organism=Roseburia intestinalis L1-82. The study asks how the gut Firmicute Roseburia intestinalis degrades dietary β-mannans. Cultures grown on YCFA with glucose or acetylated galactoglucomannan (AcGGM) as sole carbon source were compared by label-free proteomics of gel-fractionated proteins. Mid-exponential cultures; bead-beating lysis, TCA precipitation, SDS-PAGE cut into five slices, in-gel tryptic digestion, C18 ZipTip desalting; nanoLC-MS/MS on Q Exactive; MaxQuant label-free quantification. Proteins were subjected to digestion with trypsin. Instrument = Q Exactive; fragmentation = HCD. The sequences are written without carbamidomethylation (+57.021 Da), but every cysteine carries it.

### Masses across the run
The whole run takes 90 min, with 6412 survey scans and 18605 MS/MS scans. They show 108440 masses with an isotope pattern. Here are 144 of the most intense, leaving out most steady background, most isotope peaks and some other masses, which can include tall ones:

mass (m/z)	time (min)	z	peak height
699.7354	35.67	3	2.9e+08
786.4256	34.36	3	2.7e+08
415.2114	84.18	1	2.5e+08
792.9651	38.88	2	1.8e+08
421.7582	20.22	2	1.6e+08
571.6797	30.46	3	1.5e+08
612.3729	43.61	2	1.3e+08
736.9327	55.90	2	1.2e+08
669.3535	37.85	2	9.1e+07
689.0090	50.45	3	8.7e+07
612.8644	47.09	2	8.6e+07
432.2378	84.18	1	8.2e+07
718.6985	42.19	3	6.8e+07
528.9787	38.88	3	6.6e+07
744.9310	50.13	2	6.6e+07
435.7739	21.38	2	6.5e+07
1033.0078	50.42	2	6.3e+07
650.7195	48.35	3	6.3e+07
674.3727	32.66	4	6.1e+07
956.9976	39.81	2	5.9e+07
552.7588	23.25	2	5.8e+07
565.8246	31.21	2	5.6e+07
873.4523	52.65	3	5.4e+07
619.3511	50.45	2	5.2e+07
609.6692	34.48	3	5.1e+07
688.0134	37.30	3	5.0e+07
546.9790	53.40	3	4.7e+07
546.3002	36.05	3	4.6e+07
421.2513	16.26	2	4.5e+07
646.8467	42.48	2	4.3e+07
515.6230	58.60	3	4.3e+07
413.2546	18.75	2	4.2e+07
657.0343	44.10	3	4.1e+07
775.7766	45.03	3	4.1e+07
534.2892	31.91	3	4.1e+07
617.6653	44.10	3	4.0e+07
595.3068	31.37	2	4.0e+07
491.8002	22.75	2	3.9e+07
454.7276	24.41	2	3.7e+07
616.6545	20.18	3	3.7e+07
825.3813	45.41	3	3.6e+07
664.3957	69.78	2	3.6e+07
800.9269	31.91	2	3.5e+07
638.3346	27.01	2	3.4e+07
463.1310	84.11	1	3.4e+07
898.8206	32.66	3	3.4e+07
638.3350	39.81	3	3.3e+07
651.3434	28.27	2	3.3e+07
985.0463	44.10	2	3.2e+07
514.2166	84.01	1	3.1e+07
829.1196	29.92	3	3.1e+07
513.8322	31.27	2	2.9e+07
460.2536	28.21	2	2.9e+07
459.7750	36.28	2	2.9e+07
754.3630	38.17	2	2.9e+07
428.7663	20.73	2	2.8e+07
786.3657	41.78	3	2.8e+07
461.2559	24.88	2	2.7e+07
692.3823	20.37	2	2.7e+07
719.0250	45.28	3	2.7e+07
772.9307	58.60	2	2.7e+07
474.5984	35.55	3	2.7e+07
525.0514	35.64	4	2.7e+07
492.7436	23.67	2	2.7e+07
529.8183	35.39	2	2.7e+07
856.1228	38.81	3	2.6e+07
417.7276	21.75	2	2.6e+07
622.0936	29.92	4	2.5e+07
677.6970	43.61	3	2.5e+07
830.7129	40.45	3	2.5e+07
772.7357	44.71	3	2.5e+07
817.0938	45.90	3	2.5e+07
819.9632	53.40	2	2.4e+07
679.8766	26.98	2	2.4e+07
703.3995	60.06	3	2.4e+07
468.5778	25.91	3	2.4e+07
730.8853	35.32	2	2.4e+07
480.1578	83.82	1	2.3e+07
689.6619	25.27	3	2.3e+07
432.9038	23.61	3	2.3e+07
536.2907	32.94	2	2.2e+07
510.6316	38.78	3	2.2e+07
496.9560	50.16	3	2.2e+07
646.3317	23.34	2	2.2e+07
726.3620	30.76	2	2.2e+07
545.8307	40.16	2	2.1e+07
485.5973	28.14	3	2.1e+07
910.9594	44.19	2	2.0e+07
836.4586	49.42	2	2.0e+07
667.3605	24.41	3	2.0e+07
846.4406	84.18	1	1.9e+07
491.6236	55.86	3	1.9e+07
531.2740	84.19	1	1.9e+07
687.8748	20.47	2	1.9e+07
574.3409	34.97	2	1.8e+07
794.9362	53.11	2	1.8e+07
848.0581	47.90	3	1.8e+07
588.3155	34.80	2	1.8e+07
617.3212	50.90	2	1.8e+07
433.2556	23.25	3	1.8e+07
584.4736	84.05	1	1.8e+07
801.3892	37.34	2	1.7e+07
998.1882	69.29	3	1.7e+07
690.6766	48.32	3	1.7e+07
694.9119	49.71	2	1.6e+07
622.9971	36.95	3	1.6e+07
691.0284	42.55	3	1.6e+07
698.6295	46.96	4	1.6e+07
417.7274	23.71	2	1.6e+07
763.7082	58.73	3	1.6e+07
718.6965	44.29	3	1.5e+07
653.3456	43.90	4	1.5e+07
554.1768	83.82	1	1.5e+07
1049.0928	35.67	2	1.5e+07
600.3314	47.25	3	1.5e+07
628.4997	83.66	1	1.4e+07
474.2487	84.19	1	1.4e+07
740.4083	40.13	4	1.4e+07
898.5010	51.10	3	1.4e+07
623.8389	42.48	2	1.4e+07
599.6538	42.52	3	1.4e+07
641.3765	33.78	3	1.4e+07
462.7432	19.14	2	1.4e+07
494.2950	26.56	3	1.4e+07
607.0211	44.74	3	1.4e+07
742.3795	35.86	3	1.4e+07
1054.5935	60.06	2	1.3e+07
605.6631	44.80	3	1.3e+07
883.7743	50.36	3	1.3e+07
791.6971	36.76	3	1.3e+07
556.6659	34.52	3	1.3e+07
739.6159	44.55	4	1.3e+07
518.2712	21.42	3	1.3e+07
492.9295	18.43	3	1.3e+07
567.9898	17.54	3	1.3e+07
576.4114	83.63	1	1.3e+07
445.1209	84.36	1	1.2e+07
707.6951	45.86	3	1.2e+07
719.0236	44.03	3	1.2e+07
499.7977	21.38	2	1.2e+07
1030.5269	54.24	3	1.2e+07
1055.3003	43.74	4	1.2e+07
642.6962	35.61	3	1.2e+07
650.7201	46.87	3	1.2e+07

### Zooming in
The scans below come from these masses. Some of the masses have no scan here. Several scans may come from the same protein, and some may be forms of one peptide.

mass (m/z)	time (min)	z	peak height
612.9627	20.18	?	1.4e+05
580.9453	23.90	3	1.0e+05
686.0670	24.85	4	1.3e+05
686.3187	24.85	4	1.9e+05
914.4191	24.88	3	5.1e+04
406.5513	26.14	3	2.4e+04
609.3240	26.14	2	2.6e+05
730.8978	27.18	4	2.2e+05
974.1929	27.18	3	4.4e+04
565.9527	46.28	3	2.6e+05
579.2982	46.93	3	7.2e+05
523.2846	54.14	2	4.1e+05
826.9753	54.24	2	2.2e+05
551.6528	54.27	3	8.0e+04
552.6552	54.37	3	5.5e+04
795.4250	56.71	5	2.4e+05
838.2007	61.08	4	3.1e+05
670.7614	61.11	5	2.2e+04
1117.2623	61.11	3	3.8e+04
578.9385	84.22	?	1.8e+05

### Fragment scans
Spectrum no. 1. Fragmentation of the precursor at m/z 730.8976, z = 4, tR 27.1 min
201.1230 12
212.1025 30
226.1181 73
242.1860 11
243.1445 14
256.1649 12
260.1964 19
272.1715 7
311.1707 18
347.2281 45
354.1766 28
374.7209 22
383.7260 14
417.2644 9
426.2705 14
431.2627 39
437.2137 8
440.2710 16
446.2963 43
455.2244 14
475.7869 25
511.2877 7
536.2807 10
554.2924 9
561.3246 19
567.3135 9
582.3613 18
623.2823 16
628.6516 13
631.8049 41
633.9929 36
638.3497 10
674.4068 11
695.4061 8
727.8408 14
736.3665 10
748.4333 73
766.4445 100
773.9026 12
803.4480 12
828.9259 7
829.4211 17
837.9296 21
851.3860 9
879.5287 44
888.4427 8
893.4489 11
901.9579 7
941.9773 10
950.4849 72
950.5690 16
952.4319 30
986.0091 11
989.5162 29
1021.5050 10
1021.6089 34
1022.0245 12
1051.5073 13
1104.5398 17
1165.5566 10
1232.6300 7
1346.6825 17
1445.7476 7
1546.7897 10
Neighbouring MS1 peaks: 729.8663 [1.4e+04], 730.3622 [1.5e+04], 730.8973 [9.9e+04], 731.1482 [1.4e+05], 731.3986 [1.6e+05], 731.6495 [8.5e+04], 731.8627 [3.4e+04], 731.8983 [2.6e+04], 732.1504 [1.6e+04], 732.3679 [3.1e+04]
Peak annotations: 260.1964 y2; 347.2281 y3; 446.2963 y4; 561.3246 y5; 674.4068 y6; 803.4480 y7; 989.5162 y9; 1104.5398 y10; 1232.6300 y11; 1346.6825 y12; 1445.7476 y13; 1546.7897 y14; 773.9026 y14++; 837.9296 y15++; 901.9579 y16++; 950.4849 y17++; 633.9929 y17+++; 986.0091 y18++; 256.1649 b3; 582.3613 b6; 766.4445 b8; 383.7260 b8++; 879.5287 b9; 440.2710 b9++; 950.5690 b10; 475.7869 b10++; 1021.6089 b11; 242.1860 y2-H2O; 828.9259 y15-H2O++; 829.4211 y15-NH3++; 893.4489 y16-NH3++; 941.9773 y17-NH3++; 748.4333 b8-H2O; 374.7209 b8-H2O++; 431.2627 b9-H2O++; 226.1181 internal PQ; 243.1445 internal NK; 354.1766 internal PQQ; 455.2244 internal PQQT; 554.2924 internal PQQTV; 567.3135 internal PTPSIA
ID: AAIKPTPSIAAPQQTVNKDGEEIDVSIK
Confidence: very strong
From: Chorismate synthase (aroC, C7GAE4)
Likely interfering peptide: LSPNVTDITEM[+15.9949]AR, 2+, precursor 731.86. Ions: 201.1230 b2; 511.2877 b5; 623.2823 y5; 736.3665 y6; 851.3860 y7; 1051.5073 y9; 1165.5566 y10

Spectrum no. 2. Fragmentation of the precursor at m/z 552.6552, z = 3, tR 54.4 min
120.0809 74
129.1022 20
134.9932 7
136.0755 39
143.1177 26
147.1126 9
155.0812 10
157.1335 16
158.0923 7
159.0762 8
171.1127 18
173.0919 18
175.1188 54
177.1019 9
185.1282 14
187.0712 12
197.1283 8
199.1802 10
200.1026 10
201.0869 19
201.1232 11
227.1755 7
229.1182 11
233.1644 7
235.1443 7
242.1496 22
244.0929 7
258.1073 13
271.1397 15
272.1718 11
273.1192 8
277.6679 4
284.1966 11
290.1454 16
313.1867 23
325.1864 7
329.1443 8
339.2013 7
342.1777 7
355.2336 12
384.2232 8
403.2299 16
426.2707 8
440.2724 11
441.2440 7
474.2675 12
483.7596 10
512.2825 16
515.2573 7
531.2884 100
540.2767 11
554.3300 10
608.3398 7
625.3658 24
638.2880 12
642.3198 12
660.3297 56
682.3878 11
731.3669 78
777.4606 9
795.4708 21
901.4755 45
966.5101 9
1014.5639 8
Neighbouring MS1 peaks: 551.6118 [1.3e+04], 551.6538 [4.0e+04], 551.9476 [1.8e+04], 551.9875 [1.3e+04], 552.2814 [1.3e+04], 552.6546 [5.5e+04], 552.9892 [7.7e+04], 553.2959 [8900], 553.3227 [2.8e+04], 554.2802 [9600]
Peak annotations: 175.1188 y1; 540.2767 y4; 901.4755 y7; 1014.5639 y8; 227.1755 b2; 158.0923 y1-NH3; 199.1802 a2; 284.1966 internal LGI; 120.0809 immonium F; 136.0755 immonium Y
ID: ILNQLGITFLTYTR via the M+3 peak
Confidence: moderate
From: Chorismate synthase (aroC, C7GAE4), if the peptide is right

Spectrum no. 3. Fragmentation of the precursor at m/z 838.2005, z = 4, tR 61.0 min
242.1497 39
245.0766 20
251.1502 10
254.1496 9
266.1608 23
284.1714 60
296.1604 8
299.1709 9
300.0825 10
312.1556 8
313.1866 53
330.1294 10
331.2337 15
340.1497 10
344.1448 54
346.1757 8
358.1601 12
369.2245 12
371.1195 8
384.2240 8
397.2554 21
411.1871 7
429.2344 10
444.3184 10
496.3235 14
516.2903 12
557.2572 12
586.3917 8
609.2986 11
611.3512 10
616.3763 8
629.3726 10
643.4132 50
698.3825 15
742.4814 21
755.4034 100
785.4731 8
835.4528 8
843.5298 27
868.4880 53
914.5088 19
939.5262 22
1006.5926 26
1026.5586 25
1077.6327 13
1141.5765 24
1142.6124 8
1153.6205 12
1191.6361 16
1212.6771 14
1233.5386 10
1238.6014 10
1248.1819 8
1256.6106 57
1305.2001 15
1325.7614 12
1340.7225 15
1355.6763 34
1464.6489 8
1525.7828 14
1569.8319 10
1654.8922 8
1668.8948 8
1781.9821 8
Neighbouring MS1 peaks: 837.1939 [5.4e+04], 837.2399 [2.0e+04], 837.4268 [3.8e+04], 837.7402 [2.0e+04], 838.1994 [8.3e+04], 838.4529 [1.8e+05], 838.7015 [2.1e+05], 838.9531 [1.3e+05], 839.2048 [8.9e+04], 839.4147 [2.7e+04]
Peak annotations: 284.1714 y2; 397.2554 y3; 496.3235 y4; 611.3512 y5; 698.3825 y6; 755.4034 y7; 868.4880 y8; 939.5262 y9; 1026.5586 y10; 1141.5765 y11; 1256.6106 y12; 1355.6763 y13; 1525.7828 y15; 1191.6361 y22++; 1248.1819 y23++; 1305.2001 y24++; 1340.7225 y25++; 313.1866 b3; 557.2572 b5; 266.1608 y2-H2O; 1238.6014 y12-H2O; 296.1604 b3-NH3; 242.1497 internal ALG; 245.0766 internal ED; 251.1502 internal IH; 299.1709 internal IAN; 330.1294 internal VDD; 340.1497 internal EDI-H2O; 344.1448 internal VED; 346.1757 internal PTF; 358.1601 internal EDI
ID: NVVEDIANIELRPTFLGIVDDSALGSDVIHK
Confidence: very strong
From: Kinase, PfkB family (psuK, C7G9R5)

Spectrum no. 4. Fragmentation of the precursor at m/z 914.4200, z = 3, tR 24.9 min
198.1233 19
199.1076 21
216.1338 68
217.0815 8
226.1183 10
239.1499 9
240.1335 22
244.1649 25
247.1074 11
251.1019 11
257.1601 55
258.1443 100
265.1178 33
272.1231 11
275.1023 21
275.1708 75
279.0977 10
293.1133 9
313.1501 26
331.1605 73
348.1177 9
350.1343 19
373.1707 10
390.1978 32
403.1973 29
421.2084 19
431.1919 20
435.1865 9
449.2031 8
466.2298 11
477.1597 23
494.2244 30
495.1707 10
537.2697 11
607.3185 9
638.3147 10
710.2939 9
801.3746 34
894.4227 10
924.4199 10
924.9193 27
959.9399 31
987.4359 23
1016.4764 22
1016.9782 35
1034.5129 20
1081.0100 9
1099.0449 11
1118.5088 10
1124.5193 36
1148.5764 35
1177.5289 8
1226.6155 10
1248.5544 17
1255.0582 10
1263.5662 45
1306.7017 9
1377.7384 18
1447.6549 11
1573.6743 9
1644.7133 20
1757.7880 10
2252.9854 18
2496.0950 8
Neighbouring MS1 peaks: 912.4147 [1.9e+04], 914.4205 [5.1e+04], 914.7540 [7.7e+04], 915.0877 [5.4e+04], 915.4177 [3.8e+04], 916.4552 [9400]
Peak annotations: 275.1708 y2; 390.1978 y3; 537.2697 y4; 638.3147 y5; 801.3746 y6; 987.4359 y8; 924.4199 y15++; 959.9399 y16++; 1016.4764 y17++; 1081.0100 y18++; 1263.5662 y21++; 216.1338 b2; 331.1605 b3; 494.2244 b4; 710.2939 b6; 894.4227 b8; 257.1601 y2-H2O; 258.1443 y2-NH3; 373.1707 y3-NH3; 1255.0582 y21-NH3++; 198.1233 b2-H2O; 199.1076 b2-NH3; 313.1501 b3-H2O; 403.1973 b7-H2O++; 466.2298 a4; 217.0815 internal SE; 247.1074 internal YT-H2O; 251.1019 internal YS; 265.1178 internal YT; 279.0977 internal DY; 350.1343 internal ADY; 495.1707 internal DYSE; 1016.9782 y17++ isotope
ID: SKDYSEIASYYRPGHADYTFDQK
Confidence: very strong
From: Chorismate synthase (aroC, C7GAE4)

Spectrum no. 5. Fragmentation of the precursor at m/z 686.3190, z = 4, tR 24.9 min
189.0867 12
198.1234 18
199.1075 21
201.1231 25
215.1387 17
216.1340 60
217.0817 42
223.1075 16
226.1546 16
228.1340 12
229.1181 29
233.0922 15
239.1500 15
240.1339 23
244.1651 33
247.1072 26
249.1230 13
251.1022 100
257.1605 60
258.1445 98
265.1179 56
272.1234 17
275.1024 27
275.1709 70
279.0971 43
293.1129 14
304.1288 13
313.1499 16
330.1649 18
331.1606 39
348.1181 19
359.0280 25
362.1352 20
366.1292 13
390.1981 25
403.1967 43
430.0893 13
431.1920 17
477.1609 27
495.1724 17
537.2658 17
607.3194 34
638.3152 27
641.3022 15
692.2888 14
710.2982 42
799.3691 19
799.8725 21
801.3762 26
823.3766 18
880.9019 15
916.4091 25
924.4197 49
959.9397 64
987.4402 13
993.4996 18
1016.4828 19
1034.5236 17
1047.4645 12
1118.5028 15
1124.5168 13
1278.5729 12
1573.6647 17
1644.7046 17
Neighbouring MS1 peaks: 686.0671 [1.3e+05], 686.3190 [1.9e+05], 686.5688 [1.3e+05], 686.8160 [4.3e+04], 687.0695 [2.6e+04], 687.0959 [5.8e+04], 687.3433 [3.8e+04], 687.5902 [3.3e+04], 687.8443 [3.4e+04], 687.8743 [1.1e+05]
Peak annotations: 275.1709 y2; 390.1981 y3; 537.2658 y4; 638.3152 y5; 801.3762 y6; 916.4091 y7; 987.4402 y8; 1278.5729 y11; 799.3691 y13++; 880.9019 y14++; 924.4197 y15++; 959.9397 y16++; 1016.4828 y17++; 216.1340 b2; 331.1606 b3; 710.2982 b6; 823.3766 b7; 257.1605 y2-H2O; 258.1445 y2-NH3; 198.1234 b2-H2O; 199.1075 b2-NH3; 313.1499 b3-H2O; 692.2888 b6-H2O; 189.0867 internal SE-CO; 217.0817 internal SE; 223.1075 internal YS-CO; 233.0922 internal YS-H2O; 247.1072 internal YT-H2O; 249.1230 internal TF; 251.1022 internal YS; 265.1179 internal YT; 279.0971 internal DY; 330.1649 internal SEI; 348.1181 internal DYS-H2O; 366.1292 internal DYS; 495.1724 internal DYSE; 799.8725 y13++ isotope
ID: SKDYSEIASYYRPGHADYTFDQK via the M+1 peak
Confidence: very strong
From: Chorismate synthase (aroC, C7GAE4)

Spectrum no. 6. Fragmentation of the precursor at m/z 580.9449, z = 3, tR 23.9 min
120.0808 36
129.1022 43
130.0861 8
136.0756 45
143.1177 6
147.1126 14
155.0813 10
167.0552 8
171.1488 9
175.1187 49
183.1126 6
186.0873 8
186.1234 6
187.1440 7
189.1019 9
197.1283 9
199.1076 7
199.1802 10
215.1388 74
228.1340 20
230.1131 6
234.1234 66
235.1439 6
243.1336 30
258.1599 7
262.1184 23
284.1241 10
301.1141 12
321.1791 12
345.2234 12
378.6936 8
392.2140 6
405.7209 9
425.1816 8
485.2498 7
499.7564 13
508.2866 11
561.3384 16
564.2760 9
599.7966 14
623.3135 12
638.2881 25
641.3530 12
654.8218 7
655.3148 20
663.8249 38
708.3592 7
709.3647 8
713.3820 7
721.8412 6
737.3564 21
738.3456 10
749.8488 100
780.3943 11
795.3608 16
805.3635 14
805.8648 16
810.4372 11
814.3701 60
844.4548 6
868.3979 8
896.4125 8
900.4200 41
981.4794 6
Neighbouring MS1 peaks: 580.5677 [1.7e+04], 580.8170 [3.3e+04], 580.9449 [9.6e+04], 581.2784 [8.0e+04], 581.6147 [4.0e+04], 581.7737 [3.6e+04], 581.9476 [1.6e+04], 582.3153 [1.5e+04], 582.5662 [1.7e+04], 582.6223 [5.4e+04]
Peak annotations: 175.1187 y1; 485.2498 y3; 641.3530 y4; 321.1791 y4++; 378.6936 y5++; 499.7564 y7++; 564.2760 y8++; 599.7966 y9++; 663.8249 y10++; 749.8488 y12++; 814.3701 y13++; 243.1336 b2; 868.3979 y6-NH3; 981.4794 y7-NH3; 654.8218 y10-H2O++; 655.3148 y10-NH3++; 805.3635 y13-H2O++; 215.1388 a2; 301.1141 internal GDQ; 120.0808 immonium F; 136.0756 immonium Y; 805.8648 y13-H2O++ isotope
ID: IEGDQAEIEDRFYR
Confidence: very strong
From: Phosphoglucomutase (pgcA_1, C7G6G9)

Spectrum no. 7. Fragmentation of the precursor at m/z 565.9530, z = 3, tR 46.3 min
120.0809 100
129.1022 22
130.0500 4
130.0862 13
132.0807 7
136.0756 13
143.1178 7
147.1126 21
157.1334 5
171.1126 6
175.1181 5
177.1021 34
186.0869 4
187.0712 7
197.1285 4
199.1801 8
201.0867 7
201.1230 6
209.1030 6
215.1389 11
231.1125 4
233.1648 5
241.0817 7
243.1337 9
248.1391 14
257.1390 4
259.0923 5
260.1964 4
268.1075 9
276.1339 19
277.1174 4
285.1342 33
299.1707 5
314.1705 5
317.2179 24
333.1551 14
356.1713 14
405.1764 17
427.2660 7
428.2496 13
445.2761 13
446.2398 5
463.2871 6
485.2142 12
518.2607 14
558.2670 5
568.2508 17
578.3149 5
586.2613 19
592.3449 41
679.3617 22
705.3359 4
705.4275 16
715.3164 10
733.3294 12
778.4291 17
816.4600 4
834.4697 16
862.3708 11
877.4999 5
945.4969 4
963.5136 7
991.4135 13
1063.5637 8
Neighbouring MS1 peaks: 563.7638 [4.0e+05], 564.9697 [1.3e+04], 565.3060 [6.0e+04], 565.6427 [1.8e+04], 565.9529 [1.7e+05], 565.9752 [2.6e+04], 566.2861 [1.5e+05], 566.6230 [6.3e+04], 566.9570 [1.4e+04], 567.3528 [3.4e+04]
Peak annotations: 147.1126 y1; 260.1964 y2; 317.2179 y3; 445.2761 y4; 592.3449 y5; 705.4275 y6; 834.4697 y7; 963.5136 y8; 285.1342 b2; 356.1713 b3; 485.2142 b4; 586.2613 b5; 733.3294 b6; 862.3708 b7; 991.4135 b8; 129.1022 y1-H2O; 130.0862 y1-NH3; 427.2660 y4-H2O; 428.2496 y4-NH3; 816.4600 y7-H2O; 945.4969 y8-H2O; 568.2508 b5-H2O; 715.3164 b6-H2O; 257.1390 a2; 558.2670 a5; 705.3359 a6; 143.1178 internal GI-CO; 171.1126 internal GI; 186.0869 internal QG; 201.0867 internal AE; 209.1030 internal HA; 215.1389 internal EL-CO; 241.0817 internal EE-H2O; 243.1337 internal EL; 248.1391 internal FQ-CO; 259.0923 internal EE; 276.1339 internal FQ; 277.1174 internal FE; 299.1707 internal QGI; 333.1551 internal FQG; 446.2398 internal LFQG; 518.2607 internal ELFQ; 120.0809 immonium F
ID: FHAETFEELFQGIK
Confidence: very strong
From: Ribosomal RNA large subunit methyltransferase L (rlmL_2, C7G6R5)

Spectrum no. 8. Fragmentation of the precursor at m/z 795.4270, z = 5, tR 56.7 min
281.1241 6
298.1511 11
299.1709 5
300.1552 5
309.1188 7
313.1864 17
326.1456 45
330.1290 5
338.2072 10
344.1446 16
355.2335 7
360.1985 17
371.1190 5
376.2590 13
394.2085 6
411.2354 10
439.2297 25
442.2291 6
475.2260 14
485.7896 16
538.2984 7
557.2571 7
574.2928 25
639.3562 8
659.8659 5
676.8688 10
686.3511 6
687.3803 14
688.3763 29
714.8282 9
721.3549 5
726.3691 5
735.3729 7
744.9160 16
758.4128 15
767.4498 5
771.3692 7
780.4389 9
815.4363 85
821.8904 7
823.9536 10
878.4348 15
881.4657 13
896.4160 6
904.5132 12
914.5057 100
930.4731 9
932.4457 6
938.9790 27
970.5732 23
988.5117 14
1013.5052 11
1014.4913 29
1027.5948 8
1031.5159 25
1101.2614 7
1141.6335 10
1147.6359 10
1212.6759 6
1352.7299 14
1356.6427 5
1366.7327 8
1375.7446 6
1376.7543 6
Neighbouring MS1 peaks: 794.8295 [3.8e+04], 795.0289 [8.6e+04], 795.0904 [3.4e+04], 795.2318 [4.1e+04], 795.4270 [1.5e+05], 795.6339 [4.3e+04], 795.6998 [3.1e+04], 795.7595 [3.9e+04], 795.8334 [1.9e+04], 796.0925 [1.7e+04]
Peak annotations: 639.3562 y5; 767.4498 y6; 904.5132 y7; 411.2354 y10+++; 659.8659 y11++; 1375.7446 y12; 688.3763 y12++; 744.9160 y13++; 780.4389 y14++; 823.9536 y15++; 881.4657 y16++; 938.9790 y17++; 988.5117 y18++; 313.1864 b3; 442.2291 b4; 557.2571 b5; 1366.7327 b12; 815.4363 y15-NH3++; 930.4731 y17-NH3++; 299.1709 internal IAN; 300.1552 internal DIA; 330.1290 internal VDD; 344.1446 internal VED; 1376.7543 y12 isotope
ID: NVVEDIANIELRPTFLGIVDDSALGSDVIHKLQNHK via the M+3 peak
Confidence: weak
Could also be: NVVEDIAN[+0.9840]IELRPTFLGIVDDSALGSDVIHKLQNHK via the M+2 peak (very weak)
From: Kinase, PfkB family (psuK, C7G9R5)

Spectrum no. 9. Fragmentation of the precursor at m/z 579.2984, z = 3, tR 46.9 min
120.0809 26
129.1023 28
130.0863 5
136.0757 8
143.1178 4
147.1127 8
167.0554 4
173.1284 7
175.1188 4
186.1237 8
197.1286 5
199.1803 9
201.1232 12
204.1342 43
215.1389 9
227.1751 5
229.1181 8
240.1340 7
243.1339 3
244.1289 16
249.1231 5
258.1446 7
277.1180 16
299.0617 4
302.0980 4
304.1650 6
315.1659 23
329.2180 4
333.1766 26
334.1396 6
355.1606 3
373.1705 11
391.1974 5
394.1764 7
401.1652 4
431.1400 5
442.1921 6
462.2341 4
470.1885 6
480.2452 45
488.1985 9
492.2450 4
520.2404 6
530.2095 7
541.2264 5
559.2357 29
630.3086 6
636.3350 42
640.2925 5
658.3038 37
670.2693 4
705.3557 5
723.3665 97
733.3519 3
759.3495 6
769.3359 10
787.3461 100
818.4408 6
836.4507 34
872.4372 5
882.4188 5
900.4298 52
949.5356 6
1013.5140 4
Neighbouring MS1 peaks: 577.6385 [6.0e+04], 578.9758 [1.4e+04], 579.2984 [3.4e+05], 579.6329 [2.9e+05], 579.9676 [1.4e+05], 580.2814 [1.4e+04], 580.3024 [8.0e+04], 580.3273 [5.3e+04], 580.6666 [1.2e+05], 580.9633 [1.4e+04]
Peak annotations: 147.1127 y1; 204.1342 y2; 333.1766 y3; 480.2452 y4; 636.3350 y6; 723.3665 y7; 836.4507 y8; 949.5356 y9; 258.1446 b2; 373.1705 b3; 488.1985 b4; 559.2357 b5; 658.3038 b6; 787.3461 b7; 394.1764 b7++; 900.4298 b8; 1013.5140 b9; 129.1023 y1-H2O; 130.0863 y1-NH3; 186.1237 y2-H2O; 315.1659 y3-H2O; 462.2341 y4-H2O; 705.3557 y7-H2O; 818.4408 y8-H2O; 240.1340 b2-H2O; 355.1606 b3-H2O; 470.1885 b4-H2O; 541.2264 b5-H2O; 640.2925 b6-H2O; 769.3359 b7-H2O; 882.4188 b8-H2O; 630.3086 a6; 759.3495 a7; 872.4372 a8; 173.1284 internal LS-CO; 199.1803 internal IL-CO; 201.1232 internal LS; 215.1389 internal EI-CO; 227.1751 internal IL; 229.1181 internal VE; 243.1339 internal EI; 244.1289 internal SGV; 249.1231 internal FE-CO; 277.1180 internal FE; 302.0980 internal DDA; 304.1650 internal GVF; 334.1396 internal FEG; 391.1974 internal SGVF; 401.1652 internal DDAV; 431.1400 internal EDDA; 120.0809 immonium F
ID: KEDDAVEILSGVFEGK
Confidence: very strong
From: Chorismate synthase (aroC, C7GAE4)

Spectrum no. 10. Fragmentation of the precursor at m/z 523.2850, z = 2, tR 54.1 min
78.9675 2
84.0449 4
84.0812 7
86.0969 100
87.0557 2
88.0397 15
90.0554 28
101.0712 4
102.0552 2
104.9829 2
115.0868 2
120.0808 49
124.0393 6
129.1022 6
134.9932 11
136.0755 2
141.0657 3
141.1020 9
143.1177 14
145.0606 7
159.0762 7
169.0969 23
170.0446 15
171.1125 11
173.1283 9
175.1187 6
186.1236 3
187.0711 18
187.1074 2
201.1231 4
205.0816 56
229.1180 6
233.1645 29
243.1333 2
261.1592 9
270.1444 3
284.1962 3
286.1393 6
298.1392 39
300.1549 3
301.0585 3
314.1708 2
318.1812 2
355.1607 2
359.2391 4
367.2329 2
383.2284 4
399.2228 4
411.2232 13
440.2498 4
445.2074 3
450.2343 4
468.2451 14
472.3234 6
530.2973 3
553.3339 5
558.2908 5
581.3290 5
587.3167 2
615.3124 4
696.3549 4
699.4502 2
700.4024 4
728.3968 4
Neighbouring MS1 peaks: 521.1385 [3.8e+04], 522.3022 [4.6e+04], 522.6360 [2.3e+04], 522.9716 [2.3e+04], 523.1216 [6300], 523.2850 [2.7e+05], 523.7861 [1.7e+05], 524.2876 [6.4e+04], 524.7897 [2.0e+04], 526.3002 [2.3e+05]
Peak annotations: 90.0554 y1; 205.0816 y2; 261.1592 b2; 558.2908 b5; 728.3968 b7; 187.0711 y2-H2O; 300.1549 y3-H2O; 233.1645 a2; 530.2973 a5; 700.4024 a7; 141.1020 internal PA-CO; 143.1177 internal LG-CO; 169.0969 internal PA; 171.1125 internal LG; 201.1231 internal ID-CO; 229.1180 internal ID; 243.1333 internal EL; 284.1962 internal LGI; 286.1393 internal GID; 298.1392 internal PAE; 314.1708 internal AEL; 399.2228 internal LGID; 411.2232 internal LPAE; 468.2451 internal PAELG; 581.3290 internal PAELGI; 84.0449 immonium E-H2O; 86.0969 immonium L/I; 88.0397 immonium D; 102.0552 immonium E; 120.0808 immonium F
ID: FLPAELGIDA
Confidence: very strong
From: Kinase, PfkB family (psuK, C7G9R5)

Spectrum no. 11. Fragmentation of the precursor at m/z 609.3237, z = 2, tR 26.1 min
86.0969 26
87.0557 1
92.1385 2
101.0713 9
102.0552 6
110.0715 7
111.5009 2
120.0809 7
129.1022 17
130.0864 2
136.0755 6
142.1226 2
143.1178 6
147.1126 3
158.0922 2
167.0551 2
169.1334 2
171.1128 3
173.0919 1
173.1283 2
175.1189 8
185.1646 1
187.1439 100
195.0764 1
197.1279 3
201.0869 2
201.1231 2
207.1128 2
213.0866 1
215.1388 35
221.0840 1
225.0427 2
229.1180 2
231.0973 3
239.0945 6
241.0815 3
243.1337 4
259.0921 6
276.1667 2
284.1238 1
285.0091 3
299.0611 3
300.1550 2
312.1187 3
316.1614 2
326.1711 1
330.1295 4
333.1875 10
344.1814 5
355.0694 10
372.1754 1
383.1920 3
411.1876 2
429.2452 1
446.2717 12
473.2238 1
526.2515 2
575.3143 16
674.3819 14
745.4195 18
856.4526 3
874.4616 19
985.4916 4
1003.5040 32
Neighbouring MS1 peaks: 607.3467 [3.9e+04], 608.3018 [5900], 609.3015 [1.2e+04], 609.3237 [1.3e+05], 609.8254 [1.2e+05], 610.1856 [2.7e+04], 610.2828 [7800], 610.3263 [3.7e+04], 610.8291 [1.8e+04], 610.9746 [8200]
Peak annotations: 175.1189 y1; 276.1667 y2; 333.1875 y3; 446.2717 y4; 575.3143 y5; 674.3819 y6; 745.4195 y7; 874.4616 y8; 1003.5040 y9; 215.1388 b2; 344.1814 b3; 473.2238 b4; 158.0922 y1-NH3; 316.1614 y3-NH3; 429.2452 y4-NH3; 856.4526 y8-H2O; 985.4916 y9-H2O; 197.1279 b2-H2O; 326.1711 b3-H2O; 526.2515 b5-H2O; 187.1439 a2; 143.1178 internal AV-CO; 171.1128 internal AV; 173.0919 internal EA-CO; 201.0869 internal EA; 201.1231 internal VE-CO; 229.1180 internal VE; 231.0973 internal EE-CO; 241.0815 internal EE-H2O; 243.1337 internal LE; 259.0921 internal EE; 300.1550 internal EAV; 312.1187 internal EEA-H2O; 330.1295 internal EEA; 372.1754 internal LEE; 86.0969 immonium L/I; 102.0552 immonium E
ID: TLEEAVEIGTR
Confidence: very strong
From: Kinase, PfkB family (psuK, C7G9R5)

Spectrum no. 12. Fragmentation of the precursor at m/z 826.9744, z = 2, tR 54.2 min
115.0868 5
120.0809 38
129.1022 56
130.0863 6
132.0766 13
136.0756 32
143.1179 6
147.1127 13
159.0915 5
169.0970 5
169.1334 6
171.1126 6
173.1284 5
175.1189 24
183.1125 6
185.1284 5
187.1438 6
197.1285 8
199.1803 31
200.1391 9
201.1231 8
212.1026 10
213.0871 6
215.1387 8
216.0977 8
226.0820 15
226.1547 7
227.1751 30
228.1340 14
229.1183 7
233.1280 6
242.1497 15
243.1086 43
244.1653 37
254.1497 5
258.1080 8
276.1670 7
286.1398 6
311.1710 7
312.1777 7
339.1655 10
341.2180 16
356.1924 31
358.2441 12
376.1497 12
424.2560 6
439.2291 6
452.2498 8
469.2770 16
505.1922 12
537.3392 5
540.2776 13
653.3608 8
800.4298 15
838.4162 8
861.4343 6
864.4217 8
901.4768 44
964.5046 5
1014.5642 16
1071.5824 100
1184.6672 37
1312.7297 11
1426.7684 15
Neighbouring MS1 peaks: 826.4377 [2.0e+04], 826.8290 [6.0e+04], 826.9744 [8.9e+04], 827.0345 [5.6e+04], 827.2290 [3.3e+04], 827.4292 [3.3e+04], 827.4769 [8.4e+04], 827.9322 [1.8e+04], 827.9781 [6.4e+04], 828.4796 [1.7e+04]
Peak annotations: 175.1189 y1; 276.1670 y2; 439.2291 y3; 540.2776 y4; 653.3608 y5; 800.4298 y6; 901.4768 y7; 1014.5642 y8; 1071.5824 y9; 1184.6672 y10; 1312.7297 y11; 1426.7684 y12; 227.1751 b2; 341.2180 b3; 469.2770 b4; 452.2498 b4-NH3; 199.1803 a2; 143.1179 internal LG-CO; 171.1126 internal LG; 187.1438 internal IT-CO; 197.1285 internal IT-H2O; 200.1391 internal LN-CO; 215.1387 internal IT; 228.1340 internal LN; 242.1497 internal QL; 243.1086 internal NQ; 356.1924 internal LNQ; 120.0809 immonium F; 136.0756 immonium Y
ID: ILNQLGITFLTYTR
Confidence: very strong
From: Chorismate synthase (aroC, C7GAE4)

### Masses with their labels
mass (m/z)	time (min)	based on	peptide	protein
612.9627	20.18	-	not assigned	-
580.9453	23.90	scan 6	IEGDQAEIEDRFYR	Phosphoglucomutase (C7G6G9)
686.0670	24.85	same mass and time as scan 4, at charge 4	SKDYSEIASYYRPGHADYTFDQK	aroC
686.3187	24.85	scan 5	SKDYSEIASYYRPGHADYTFDQK via the M+1 peak	aroC
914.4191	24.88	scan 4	SKDYSEIASYYRPGHADYTFDQK	aroC
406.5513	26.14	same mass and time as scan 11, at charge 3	TLEEAVEIGTR	psuK
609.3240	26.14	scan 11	TLEEAVEIGTR	psuK
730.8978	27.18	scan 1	AAIKPTPSIAAPQQTVNKDGEEIDVSIK	aroC
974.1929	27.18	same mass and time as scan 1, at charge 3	AAIKPTPSIAAPQQTVNKDGEEIDVSIK	aroC
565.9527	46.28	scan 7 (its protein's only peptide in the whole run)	FHAETFEELFQGIK	Ribosomal RNA large subunit methyltransferase L (C7G6R5) (rests on one peptide)
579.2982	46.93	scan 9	KEDDAVEILSGVFEGK	aroC
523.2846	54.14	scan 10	FLPAELGIDA	psuK
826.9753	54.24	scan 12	ILNQLGITFLTYTR	aroC
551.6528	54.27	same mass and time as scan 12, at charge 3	ILNQLGITFLTYTR	aroC
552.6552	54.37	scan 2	ILNQLGITFLTYTR via the M+3 peak (uncertain)	aroC, if the peptide is right
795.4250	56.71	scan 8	NVVEDIANIELRPTFLGIVDDSALGSDVIHKLQNHK via the M+3 peak (uncertain)	psuK
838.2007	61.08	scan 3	NVVEDIANIELRPTFLGIVDDSALGSDVIHK	psuK
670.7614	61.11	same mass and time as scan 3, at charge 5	NVVEDIANIELRPTFLGIVDDSALGSDVIHK	psuK
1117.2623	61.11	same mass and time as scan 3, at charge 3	NVVEDIANIELRPTFLGIVDDSALGSDVIHK	psuK
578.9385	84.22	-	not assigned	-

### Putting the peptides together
- Scans 1, 4, 5, 9 and 12: 4 peptides of Chorismate synthase (aroC, C7GAE4). These scans cover residues 60-75, 92-114, 144-157 and 296-323 of its 367 residues. Scan 2 may belong here too.
- Scans 3, 8, 10 and 11: 4 peptides of Kinase, PfkB family (psuK, C7G9R5). These scans cover residues 46-81, 276-286 and 302-311 of its 311 residues.